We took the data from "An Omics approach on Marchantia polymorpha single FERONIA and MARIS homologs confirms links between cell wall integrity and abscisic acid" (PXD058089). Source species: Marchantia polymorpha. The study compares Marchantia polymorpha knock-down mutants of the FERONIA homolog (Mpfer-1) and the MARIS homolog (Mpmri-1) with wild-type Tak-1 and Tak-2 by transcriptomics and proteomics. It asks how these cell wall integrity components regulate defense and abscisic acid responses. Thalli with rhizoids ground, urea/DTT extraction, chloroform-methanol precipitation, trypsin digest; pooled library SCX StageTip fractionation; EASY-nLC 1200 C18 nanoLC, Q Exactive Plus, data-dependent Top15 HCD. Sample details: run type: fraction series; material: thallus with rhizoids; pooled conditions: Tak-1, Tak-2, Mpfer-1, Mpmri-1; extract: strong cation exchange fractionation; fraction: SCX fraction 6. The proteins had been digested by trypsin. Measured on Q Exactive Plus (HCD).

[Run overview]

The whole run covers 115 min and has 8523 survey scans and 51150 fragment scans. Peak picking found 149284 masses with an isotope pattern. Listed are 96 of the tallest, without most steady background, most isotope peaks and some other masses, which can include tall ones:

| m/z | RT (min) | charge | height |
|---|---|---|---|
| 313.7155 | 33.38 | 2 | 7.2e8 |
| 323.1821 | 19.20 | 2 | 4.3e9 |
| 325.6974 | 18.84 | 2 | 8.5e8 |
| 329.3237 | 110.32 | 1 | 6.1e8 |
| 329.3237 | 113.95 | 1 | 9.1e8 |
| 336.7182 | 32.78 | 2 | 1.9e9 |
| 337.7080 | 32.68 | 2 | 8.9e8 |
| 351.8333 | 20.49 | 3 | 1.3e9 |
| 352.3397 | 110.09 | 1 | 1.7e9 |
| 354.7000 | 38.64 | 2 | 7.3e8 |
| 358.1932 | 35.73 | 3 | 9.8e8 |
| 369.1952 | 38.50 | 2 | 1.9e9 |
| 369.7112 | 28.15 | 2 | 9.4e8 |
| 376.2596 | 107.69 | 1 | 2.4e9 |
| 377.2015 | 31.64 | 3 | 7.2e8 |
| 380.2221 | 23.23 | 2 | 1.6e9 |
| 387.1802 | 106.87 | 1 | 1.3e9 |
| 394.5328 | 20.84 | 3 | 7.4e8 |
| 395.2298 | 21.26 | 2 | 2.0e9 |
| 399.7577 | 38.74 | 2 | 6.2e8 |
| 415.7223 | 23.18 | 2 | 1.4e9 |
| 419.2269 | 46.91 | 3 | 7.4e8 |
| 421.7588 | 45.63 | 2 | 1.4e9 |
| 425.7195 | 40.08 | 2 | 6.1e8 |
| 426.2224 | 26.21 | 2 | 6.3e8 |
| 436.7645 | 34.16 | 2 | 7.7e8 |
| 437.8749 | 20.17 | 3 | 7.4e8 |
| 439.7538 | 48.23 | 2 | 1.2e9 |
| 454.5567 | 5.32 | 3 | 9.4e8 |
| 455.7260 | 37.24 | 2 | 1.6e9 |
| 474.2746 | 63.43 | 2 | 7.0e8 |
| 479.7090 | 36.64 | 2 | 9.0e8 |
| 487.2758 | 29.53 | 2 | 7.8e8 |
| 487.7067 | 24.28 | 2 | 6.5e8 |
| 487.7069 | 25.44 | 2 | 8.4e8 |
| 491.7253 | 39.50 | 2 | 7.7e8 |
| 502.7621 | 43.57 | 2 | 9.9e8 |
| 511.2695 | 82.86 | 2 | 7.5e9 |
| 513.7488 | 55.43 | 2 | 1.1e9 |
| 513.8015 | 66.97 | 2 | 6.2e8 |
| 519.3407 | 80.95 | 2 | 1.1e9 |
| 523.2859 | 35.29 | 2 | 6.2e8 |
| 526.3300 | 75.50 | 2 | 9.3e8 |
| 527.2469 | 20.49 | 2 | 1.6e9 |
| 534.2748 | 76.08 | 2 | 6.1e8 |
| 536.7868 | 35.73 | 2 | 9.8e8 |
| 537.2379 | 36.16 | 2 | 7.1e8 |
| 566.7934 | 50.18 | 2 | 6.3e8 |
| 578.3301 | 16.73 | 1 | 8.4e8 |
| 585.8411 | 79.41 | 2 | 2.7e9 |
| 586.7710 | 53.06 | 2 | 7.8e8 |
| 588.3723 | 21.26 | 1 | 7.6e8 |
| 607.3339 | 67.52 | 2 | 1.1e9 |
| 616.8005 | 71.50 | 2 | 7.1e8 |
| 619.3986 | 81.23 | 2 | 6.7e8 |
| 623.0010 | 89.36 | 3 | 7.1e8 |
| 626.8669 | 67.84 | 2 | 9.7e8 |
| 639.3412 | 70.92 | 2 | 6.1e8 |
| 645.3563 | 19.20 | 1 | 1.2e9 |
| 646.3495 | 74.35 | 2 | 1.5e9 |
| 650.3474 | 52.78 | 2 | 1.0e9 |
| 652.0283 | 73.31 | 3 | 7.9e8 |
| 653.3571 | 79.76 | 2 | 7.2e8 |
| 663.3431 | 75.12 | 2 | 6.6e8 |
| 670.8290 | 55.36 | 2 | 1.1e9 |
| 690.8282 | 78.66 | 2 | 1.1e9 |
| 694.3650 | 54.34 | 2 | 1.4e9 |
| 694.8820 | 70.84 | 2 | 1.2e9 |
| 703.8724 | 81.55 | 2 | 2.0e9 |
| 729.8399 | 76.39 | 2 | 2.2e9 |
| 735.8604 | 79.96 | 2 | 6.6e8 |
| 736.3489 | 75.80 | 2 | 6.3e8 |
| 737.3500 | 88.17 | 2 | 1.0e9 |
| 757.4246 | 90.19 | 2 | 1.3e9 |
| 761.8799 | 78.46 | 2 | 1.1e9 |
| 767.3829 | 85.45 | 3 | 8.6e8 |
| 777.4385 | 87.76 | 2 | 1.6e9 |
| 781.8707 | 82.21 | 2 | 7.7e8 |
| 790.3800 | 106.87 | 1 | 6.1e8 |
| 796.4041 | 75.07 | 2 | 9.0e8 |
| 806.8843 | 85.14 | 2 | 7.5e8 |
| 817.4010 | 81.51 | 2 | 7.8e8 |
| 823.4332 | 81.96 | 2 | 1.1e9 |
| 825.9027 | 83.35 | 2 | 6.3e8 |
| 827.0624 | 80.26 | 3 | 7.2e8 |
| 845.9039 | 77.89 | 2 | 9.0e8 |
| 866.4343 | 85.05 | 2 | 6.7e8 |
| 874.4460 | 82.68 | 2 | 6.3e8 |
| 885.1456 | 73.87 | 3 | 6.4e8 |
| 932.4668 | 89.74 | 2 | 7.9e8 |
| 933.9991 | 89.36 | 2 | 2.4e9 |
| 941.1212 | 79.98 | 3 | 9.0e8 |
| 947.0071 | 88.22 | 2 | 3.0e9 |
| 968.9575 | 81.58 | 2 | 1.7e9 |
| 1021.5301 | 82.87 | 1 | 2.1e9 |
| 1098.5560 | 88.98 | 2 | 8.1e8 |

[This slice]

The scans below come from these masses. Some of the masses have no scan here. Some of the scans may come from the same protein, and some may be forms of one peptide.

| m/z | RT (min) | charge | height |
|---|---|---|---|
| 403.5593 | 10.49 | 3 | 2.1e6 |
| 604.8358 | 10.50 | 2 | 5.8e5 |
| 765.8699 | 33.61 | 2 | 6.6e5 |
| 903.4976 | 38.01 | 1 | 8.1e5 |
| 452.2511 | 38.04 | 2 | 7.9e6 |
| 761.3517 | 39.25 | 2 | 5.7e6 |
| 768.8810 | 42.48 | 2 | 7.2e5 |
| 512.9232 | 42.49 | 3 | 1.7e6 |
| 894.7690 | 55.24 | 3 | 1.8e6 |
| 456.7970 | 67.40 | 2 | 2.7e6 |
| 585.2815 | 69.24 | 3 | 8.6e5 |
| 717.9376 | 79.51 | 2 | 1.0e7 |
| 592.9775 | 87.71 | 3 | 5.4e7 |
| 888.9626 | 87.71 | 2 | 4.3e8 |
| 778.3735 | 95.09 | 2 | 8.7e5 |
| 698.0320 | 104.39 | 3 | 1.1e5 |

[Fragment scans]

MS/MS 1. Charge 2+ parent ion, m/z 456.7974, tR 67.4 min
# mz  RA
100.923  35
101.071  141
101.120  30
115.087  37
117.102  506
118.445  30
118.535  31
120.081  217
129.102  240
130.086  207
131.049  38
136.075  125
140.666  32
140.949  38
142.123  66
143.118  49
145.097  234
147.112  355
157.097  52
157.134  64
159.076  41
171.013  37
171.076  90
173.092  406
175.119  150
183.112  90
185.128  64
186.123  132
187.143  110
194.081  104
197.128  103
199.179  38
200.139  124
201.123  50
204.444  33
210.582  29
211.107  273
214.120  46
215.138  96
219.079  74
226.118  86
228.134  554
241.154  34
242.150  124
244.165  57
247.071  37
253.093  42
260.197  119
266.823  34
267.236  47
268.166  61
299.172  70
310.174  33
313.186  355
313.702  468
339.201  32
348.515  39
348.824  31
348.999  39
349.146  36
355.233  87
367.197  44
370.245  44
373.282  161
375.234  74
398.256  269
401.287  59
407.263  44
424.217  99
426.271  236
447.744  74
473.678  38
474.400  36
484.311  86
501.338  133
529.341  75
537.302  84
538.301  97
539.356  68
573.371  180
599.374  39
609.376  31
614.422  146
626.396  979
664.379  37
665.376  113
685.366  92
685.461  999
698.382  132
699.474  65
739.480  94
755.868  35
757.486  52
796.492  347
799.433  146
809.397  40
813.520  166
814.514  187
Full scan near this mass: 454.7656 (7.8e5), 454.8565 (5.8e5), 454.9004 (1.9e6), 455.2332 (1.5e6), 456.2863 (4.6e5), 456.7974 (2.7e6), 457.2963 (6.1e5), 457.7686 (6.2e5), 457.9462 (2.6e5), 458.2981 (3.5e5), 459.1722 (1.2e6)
Ion assignments: 147.112: y1, 260.197: y2, 373.282: y3, 501.338: y4, 614.422: y5, 685.461: y6, 813.520: y7, 407.263: y7++, 228.134: b2, 299.172: b3, 129.102: y1-H2O, 130.086: y1-NH3, 484.311: y4-NH3, 796.492: y7-NH3, 211.107: b2-NH3, 200.139: a2, 313.186: internal-QAL, 355.233: internal-LQL, 426.271: internal-ALQL, 101.071: Q immonium
Peptide: VQALQLLK
Confidence in the match: 99%
Protein: HMG box domain-containing protein (AXG93_312s1070, A0A176W6I5)

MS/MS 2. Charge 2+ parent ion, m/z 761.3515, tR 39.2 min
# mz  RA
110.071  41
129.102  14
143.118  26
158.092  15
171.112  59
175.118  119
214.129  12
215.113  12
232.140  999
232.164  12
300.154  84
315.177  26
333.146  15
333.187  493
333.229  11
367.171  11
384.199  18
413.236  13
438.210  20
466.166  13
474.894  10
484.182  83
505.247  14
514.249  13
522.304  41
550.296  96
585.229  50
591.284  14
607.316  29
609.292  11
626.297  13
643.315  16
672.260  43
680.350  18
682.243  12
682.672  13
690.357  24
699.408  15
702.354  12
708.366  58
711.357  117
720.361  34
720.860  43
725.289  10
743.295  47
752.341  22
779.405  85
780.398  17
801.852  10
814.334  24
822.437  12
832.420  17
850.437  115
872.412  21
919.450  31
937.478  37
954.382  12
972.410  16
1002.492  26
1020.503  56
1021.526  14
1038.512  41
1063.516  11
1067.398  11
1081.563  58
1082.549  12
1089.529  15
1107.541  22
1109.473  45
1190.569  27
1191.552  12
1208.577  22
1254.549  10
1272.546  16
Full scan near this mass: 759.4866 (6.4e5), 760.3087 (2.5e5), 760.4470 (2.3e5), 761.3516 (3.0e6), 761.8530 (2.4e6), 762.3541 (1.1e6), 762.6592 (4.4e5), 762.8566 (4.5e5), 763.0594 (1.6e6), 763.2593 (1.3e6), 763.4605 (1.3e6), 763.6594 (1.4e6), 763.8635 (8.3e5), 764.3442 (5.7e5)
Ion assignments: 175.118: y1, 232.140: y2, 333.187: y3, 484.182: y4, 585.229: y5, 672.260: y6, 743.295: y7, 814.334: y8, 972.410: y10, 1109.473: y11, 171.112: b2, 300.154: b3, 413.236: b4, 550.296: b5, 607.316: b6, 708.366: b7, 779.405: b8, 850.437: b9, 937.478: b10, 1038.512: b11, 158.092: y1-NH3, 214.129: y2-H2O, 215.113: y2-NH3, 315.177: y3-H2O, 466.166: y4-H2O, 725.289: y7-H2O, 954.382: y10-H2O, 690.357: b7-H2O, 832.420: b9-H2O, 919.450: b10-H2O, 1020.503: b11-H2O, 1272.546: b13-H2O, 143.118: a2, 522.304: a5, 752.341: precursor-H2O++, 367.171: internal-HGTA, 110.071: H immonium
Peptide: GIEIHGTAASTC[Trioxidation]TGR
Confidence in the match: 90%
Protein: glutathione transferase (AXG93_412s1020, A0A176VP93)

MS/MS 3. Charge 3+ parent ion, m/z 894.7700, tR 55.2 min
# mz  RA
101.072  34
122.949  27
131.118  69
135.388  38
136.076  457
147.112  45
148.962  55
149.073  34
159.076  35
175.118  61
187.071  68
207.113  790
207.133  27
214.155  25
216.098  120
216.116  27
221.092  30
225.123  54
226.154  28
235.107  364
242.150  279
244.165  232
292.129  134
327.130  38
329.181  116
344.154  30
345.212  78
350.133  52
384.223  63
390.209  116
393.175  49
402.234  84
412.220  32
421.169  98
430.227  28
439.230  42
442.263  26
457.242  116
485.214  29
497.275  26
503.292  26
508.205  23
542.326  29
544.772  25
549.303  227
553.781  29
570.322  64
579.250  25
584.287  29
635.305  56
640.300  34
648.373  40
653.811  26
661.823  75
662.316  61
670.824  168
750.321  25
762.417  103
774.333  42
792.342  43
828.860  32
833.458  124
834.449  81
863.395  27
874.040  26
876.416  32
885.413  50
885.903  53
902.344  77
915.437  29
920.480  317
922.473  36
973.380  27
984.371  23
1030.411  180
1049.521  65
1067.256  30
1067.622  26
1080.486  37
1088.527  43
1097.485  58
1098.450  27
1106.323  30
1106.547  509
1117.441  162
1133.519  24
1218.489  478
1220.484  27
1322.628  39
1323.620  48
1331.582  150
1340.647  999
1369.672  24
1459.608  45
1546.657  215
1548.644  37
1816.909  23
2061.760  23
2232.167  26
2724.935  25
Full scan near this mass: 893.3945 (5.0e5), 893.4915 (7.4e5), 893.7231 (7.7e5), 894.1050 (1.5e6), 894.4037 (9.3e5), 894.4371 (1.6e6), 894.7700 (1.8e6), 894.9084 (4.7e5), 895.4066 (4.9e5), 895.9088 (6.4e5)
Ion assignments: nothing assigned
Peptide: no peptide assigned

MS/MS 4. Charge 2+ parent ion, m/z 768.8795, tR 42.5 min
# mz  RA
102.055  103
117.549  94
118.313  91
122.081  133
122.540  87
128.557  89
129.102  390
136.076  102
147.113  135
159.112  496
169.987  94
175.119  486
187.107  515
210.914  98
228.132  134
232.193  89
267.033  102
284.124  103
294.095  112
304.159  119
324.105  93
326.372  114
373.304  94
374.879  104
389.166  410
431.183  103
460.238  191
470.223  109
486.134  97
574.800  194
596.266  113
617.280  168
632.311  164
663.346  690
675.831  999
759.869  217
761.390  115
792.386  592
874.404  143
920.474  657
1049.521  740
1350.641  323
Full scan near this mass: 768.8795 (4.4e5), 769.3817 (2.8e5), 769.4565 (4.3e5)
Ion assignments: 175.119: y1, 304.159: y2, 663.346: y5, 792.386: y6, 920.474: y7, 1049.521: y8, 574.800: y9++, 632.311: y10++, 1350.641: y11, 675.831: y11++, 187.107: b2, 389.166: b4, 617.280: b6, 874.404: b8, 470.223: b5-H2O, 159.112: a2, 759.869: precursor-H2O++, 102.055: E immonium, 136.076: Y immonium
Peptide: SVSDVEKEPYVER
Confidence in the match: 99%
Protein: HMG box domain-containing protein (AXG93_312s1070, A0A176W6I5)

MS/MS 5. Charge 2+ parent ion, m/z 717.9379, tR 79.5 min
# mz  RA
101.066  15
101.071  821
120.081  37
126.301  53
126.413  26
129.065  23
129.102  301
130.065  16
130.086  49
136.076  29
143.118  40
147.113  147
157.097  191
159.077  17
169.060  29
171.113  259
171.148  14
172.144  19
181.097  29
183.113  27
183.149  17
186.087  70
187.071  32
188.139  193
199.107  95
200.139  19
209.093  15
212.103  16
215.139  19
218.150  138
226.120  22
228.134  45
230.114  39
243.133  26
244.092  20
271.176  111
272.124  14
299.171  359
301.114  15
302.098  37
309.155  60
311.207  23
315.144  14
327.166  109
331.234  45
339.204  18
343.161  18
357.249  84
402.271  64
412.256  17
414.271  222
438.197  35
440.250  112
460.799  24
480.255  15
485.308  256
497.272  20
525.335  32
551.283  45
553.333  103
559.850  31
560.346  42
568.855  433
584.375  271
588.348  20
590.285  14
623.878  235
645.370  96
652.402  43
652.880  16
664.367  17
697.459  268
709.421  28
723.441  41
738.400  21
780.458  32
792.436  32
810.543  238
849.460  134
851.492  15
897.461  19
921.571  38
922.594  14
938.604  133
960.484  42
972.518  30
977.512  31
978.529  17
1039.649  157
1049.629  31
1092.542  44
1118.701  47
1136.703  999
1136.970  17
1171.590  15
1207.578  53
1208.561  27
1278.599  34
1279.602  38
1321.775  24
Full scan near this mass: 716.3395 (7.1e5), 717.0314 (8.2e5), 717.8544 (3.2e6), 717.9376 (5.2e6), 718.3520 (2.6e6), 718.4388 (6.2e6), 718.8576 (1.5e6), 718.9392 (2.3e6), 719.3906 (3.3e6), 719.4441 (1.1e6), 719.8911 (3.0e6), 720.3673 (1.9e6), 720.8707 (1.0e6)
Ion assignments: 147.113: y1, 357.249: y3, 414.271: y4, 485.308: y5, 584.375: y6, 697.459: y7, 810.543: y8, 938.604: y9, 1039.649: y10, 1136.703: y11, 568.855: y11++, 1321.775: y13, 171.113: b2, 299.171: b3, 497.272: b5, 851.492: b8, 129.102: y1-H2O, 130.086: y1-NH3, 921.571: y9-NH3, 1118.701: y11-H2O, 559.850: y11-H2O++, 560.346: y11-NH3++, 623.878: y12-H2O++, 652.880: y13-NH3++, 143.118: a2, 271.176: a3, 709.421: precursor-NH3++, 129.065: internal-AG, 181.097: internal-PT-H2O, 186.087: internal-GQ, 199.107: internal-PT, 212.103: internal-TQ-H2O, 226.120: internal-QP, 228.134: internal-VAG, 230.114: internal-TQ, 309.155: internal-QPT-H2O, 327.166: internal-QPT, 339.204: internal-AGPL, 440.250: internal-PTQL, 553.333: internal-PTQLI, 652.402: internal-PTQLIV, 101.071: Q immonium
Peptide: LGQPTQLIVAGPLK
Confidence in the match: 99%
Protein: diphthine methyl ester synthase (AXG93_4019s1080, A0A176WKM6)

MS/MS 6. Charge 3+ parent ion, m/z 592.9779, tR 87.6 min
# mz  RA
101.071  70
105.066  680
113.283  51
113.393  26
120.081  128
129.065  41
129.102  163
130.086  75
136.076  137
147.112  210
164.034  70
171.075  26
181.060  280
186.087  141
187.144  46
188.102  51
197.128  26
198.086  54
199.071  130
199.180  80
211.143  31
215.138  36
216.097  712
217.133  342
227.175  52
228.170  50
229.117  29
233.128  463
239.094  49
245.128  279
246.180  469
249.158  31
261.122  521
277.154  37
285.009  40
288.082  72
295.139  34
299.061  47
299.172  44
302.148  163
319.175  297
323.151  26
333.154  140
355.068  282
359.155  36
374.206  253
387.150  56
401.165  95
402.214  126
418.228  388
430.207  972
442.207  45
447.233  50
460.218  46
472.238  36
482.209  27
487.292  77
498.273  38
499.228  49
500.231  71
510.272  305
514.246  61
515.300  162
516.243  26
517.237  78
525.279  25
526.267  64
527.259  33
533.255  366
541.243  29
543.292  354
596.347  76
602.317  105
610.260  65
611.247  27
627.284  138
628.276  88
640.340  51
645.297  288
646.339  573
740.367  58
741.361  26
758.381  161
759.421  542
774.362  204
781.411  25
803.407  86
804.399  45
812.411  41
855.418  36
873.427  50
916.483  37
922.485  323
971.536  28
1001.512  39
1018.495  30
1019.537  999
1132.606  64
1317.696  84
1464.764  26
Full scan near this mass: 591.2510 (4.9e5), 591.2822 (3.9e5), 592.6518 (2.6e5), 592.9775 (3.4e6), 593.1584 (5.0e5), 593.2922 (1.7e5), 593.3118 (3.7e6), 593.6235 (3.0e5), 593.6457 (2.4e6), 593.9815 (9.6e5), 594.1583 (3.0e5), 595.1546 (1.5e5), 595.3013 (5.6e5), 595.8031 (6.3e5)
Ion assignments: 147.112: y1, 246.180: y2, 418.228: y4, 533.255: y5, 646.339: y6, 759.421: y7, 922.485: y8, 1019.537: y9, 510.272: y9++, 1317.696: y12, 1464.764: y13, 781.411: y14++, 216.097: b2, 460.218: b4, 517.237: b5, 645.297: b6, 758.381: b7, 1018.495: b9, 129.102: y1-H2O, 130.086: y1-NH3, 228.170: y2-H2O, 198.086: b2-H2O, 199.071: b2-NH3, 295.139: b3-H2O, 442.207: b4-H2O, 499.228: b5-H2O, 627.284: b6-H2O, 628.276: b6-NH3, 740.367: b7-H2O, 741.361: b7-NH3, 188.102: a2, 186.087: internal-GQ, 199.180: internal-II-CO, 211.143: internal-IP, 217.133: internal-PF-CO, 227.175: internal-II, 229.117: internal-ID, 233.128: internal-PY-CO, 245.128: internal-PF, 249.158: internal-YI-CO, 261.122: internal-PY, 277.154: internal-YI, 288.082: internal-DGD, 299.172: internal-GQI, 302.148: internal-PFG, 333.154: internal-FGQ, 374.206: internal-IPY, 387.150: internal-DGDV, 401.165: internal-IDGD, 430.207: internal-QPFG, 487.292: internal-IPYI, 543.292: internal-PFGQI, 602.317: internal-PYIID, 640.340: internal-PFGQIP, 101.071: Q immonium, 120.081: F immonium, 136.076: Y immonium
Peptide: SQPFGQIPYIIDGDVK
Confidence in the match: 99%
Protein: glutathione transferase (AXG93_412s1020, A0A176VP93)

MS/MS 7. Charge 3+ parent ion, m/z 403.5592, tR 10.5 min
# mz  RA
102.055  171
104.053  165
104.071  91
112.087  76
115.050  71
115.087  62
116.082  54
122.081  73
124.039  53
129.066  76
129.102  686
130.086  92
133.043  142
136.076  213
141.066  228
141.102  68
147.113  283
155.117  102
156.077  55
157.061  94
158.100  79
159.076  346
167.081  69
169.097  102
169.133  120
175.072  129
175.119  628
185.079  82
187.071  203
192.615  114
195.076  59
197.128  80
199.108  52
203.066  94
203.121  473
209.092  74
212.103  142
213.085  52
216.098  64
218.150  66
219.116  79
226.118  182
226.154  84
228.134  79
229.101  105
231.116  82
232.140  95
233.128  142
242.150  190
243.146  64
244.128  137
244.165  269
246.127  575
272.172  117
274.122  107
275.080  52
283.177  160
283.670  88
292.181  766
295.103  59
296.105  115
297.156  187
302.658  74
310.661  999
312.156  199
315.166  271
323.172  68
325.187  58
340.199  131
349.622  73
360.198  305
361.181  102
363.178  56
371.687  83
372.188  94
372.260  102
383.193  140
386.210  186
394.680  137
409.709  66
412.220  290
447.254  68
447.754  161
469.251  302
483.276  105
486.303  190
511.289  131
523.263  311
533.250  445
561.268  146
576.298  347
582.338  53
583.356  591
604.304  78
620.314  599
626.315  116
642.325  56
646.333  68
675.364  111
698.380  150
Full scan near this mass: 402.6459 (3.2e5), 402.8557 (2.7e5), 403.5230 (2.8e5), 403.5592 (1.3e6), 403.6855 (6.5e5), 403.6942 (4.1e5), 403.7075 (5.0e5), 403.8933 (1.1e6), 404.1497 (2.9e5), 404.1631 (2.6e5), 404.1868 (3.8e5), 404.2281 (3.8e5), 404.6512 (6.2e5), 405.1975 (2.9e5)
Ion assignments: 147.113: y1, 244.165: y2, 372.260: y3, 486.303: y4, 583.356: y5, 292.181: y5++, 698.380: y6, 447.754: y8++, 483.276: y9++, 244.128: b2, 315.166: b3, 412.220: b4, 511.289: b5, 626.315: b6, 129.102: y1-H2O, 130.086: y1-NH3, 226.154: y2-H2O, 283.670: y5-NH3++, 226.118: b2-H2O, 297.156: b3-H2O, 312.156: internal-PVD, 340.199: internal-PNK, 383.193: internal-APVD
Peptide: DKAPVDPNKPK
Confidence in the match: 99%
Protein: HMG box domain-containing protein (AXG93_312s1070, A0A176W6I5)

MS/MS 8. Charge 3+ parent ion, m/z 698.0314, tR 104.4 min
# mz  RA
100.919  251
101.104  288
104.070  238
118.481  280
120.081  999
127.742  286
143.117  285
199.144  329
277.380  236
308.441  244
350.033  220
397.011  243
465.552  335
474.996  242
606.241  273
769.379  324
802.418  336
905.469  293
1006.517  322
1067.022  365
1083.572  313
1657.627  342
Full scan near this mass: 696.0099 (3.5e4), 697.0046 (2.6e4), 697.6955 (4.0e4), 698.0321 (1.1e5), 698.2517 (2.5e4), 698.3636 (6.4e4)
Ion assignments: nothing assigned
Peptide: no confident match

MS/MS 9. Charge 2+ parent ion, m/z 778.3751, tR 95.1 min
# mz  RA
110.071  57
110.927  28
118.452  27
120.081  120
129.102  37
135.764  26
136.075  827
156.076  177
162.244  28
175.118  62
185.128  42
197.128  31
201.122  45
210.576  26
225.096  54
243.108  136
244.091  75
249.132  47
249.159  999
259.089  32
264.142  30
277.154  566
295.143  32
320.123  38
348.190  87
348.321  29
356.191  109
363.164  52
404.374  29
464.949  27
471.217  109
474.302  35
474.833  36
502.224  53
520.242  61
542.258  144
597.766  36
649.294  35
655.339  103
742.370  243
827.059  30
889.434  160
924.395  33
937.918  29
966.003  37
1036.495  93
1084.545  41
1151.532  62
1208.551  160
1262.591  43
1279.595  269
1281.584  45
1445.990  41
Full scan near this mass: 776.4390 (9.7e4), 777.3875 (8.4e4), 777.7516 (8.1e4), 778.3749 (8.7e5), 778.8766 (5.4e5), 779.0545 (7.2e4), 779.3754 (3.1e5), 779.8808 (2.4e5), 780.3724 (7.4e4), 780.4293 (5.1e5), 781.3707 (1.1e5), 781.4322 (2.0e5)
Ion assignments: 156.076: y1, 243.108: y2, 356.191: y3, 471.217: y4, 542.258: y5, 655.339: y6, 742.370: y7, 889.434: y8, 1036.495: y9, 1151.532: y10, 1208.551: y11, 1279.595: y12, 277.154: b2, 348.190: b3, 520.242: b5, 225.096: y2-H2O, 502.224: b5-H2O, 649.294: b6-H2O, 249.159: a2, 185.128: internal-LA, 201.122: internal-SL, 244.091: internal-AGD, 295.143: internal-FF, 320.123: internal-GDF, 110.071: H immonium, 120.081: F immonium, 136.075: Y immonium
Peptide: YLAGDFFSLADLSH
Confidence in the match: 99%
Protein: glutathione transferase (AXG93_412s1020, A0A176VP93)

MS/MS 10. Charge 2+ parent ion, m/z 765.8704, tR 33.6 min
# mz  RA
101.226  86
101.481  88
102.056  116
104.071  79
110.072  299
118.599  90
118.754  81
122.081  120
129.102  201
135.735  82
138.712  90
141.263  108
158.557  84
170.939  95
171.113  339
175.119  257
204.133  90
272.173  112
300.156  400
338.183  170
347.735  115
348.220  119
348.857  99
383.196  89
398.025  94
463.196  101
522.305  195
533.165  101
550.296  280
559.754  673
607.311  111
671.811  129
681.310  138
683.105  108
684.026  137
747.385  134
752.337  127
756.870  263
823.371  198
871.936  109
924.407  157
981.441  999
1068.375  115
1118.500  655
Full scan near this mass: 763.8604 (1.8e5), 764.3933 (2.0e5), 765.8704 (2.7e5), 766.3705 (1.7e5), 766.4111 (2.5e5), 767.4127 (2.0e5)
Compared with scan 2, this peptide measures about 9.04 Da heavier. The peaks in common include scan 2's b2, b3, b5 and y1. Shifted by that mass: that scan's y7 to 752.337, y8 to 823.371, y10 to 981.441, y11 to 1118.500.
Ion assignments: 175.119: y1, 752.337: y7, 823.371: y8, 981.441: y10, 1118.500: y11, 559.754: y11++, 171.113: b2, 300.156: b3, 550.296: b5, 671.811: y13-H2O++, 522.305: a5, 756.870: precursor-H2O++, 102.056: E immonium, 110.072: H immonium
Peptide: GIEIHGTAASTC[Carbamidomethyl]TGR
Confidence in the match: 99%
Protein: glutathione transferase (AXG93_412s1020, A0A176VP93)

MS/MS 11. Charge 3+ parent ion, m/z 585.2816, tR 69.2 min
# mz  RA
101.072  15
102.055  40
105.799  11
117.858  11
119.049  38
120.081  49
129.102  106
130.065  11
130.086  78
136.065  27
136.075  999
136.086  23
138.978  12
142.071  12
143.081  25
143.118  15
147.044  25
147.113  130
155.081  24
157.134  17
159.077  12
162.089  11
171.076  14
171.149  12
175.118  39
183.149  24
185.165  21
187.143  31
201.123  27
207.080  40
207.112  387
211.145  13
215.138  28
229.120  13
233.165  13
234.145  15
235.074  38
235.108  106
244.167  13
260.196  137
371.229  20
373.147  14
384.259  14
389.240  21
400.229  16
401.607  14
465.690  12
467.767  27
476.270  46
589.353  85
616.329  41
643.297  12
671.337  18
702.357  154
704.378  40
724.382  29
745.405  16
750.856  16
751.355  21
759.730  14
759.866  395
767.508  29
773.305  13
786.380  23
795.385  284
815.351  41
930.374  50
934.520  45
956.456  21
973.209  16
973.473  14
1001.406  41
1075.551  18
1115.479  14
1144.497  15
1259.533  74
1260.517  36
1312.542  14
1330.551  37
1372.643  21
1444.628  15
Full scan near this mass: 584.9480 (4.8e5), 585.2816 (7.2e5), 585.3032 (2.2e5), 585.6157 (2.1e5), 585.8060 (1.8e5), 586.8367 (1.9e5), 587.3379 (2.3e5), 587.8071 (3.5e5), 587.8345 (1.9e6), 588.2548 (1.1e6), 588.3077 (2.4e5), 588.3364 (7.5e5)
Ion assignments: 147.113: y1, 260.196: y2, 389.240: y3, 476.270: y4, 589.353: y5, 704.378: y6, 1075.551: y9, 616.329: y10++, 702.357: y12++, 759.866: y13++, 795.385: y14++, 235.108: b2, 129.102: y1-H2O, 130.086: y1-NH3, 371.229: y3-H2O, 400.229: y7-H2O++, 750.856: y13-H2O++, 751.355: y13-NH3++, 786.380: y14-H2O++, 207.112: a2, 201.123: internal-LS, 229.120: internal-LD, 102.055: E immonium, 136.075: Y immonium
Peptide: YADGDREELDLSELK isolated at M+1
Confidence in the match: 99%
Protein: PHD-type domain-containing protein (AXG93_2482s1080, A0A176VC83)

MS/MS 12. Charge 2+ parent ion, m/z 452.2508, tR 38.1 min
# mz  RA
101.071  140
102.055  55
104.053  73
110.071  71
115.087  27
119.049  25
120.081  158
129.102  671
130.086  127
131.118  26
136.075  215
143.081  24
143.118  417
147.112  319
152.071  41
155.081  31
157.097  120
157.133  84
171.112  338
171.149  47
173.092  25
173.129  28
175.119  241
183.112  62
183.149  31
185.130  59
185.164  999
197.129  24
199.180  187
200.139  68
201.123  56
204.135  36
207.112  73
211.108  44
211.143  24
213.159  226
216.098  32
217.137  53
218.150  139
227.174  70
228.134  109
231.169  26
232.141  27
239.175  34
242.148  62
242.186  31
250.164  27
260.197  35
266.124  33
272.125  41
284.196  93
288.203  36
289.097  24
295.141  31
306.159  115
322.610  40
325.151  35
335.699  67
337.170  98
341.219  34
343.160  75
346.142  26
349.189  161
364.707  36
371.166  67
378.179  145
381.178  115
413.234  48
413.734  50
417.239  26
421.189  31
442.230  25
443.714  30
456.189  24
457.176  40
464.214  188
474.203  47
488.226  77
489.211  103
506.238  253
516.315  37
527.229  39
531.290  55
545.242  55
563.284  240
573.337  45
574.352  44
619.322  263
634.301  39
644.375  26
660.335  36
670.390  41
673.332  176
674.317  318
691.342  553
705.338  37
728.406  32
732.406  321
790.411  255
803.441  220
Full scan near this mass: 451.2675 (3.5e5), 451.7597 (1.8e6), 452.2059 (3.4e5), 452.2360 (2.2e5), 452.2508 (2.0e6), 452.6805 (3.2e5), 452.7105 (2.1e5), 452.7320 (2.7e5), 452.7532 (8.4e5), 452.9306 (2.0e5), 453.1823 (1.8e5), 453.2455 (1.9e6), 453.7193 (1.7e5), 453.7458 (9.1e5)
Ion assignments: 147.112: y1, 218.150: y2, 349.189: y3, 464.214: y4, 563.284: y5, 691.342: y6, 790.411: y7, 213.159: b2, 341.219: b3, 129.102: y1-H2O, 130.086: y1-NH3, 200.139: y2-H2O, 201.123: y2-NH3, 673.332: y6-H2O, 674.317: y6-NH3, 337.170: y6-H2O++, 185.164: a2, 343.160: internal-QVD, 346.142: internal-VDM, 442.230: internal-VQVD, 474.203: internal-QVDM, 101.071: Q immonium, 104.053: M immonium
Peptide: IVQVDMAK
Confidence in the match: 99%
Protein: glutathione transferase (AXG93_412s1020, A0A176VP93)
Likely also present: VALIQC[Carbamidomethyl]AK, charge 2, m/z 451.76; its peaks: 171.112: b2, 284.196: b3, 378.179: y3, 506.238: y4, 619.322: y5, 732.406: y6, 803.441: y7

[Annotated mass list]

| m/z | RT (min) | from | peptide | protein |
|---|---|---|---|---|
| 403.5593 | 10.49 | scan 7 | DKAPVDPNKPK | HMG box domain-containing protein (A0A176W6I5) |
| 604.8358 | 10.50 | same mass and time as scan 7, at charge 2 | DKAPVDPNKPK | HMG box domain-containing protein (A0A176W6I5) |
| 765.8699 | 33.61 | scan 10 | GIEIHGTAASTC[Carbamidomethyl]TGR | glutathione transferase (A0A176VP93) |
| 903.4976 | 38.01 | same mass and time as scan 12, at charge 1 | IVQVDMAK | glutathione transferase (A0A176VP93) |
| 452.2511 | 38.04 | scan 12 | IVQVDMAK | glutathione transferase (A0A176VP93) |
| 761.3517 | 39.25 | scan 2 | GIEIHGTAASTC[Trioxidation]TGR | glutathione transferase (A0A176VP93) |
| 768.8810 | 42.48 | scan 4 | SVSDVEKEPYVER | HMG box domain-containing protein (A0A176W6I5) |
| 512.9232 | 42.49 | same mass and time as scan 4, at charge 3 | SVSDVEKEPYVER | HMG box domain-containing protein (A0A176W6I5) |
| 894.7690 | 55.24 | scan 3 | not assigned | - |
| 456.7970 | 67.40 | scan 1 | VQALQLLK | HMG box domain-containing protein (A0A176W6I5) |
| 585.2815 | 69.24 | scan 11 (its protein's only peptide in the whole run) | YADGDREELDLSELK isolated at M+1 | PHD-type domain-containing protein (A0A176VC83) (rests on one peptide) |
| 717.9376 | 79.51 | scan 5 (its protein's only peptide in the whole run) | LGQPTQLIVAGPLK | diphthine methyl ester synthase (A0A176WKM6) (rests on one peptide) |
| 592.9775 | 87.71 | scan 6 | SQPFGQIPYIIDGDVK | glutathione transferase (A0A176VP93) |
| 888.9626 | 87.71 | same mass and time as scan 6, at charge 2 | SQPFGQIPYIIDGDVK | glutathione transferase (A0A176VP93) |
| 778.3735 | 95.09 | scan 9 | YLAGDFFSLADLSH | glutathione transferase (A0A176VP93) |
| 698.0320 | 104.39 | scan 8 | not assigned | - |

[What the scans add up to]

- Scans 1, 4 and 7: 3 peptides of HMG box domain-containing protein (AXG93_312s1070, A0A176W6I5). These scans cover residues 179-191, 344-351 and 373-383 of its 459 residues.
- Scans 2, 6, 9, 10 and 12: 4 peptides of glutathione transferase (AXG93_412s1020, A0A176VP93). These scans cover residues 2-16, 31-38, 49-64 and 157-170 of its 217 residues.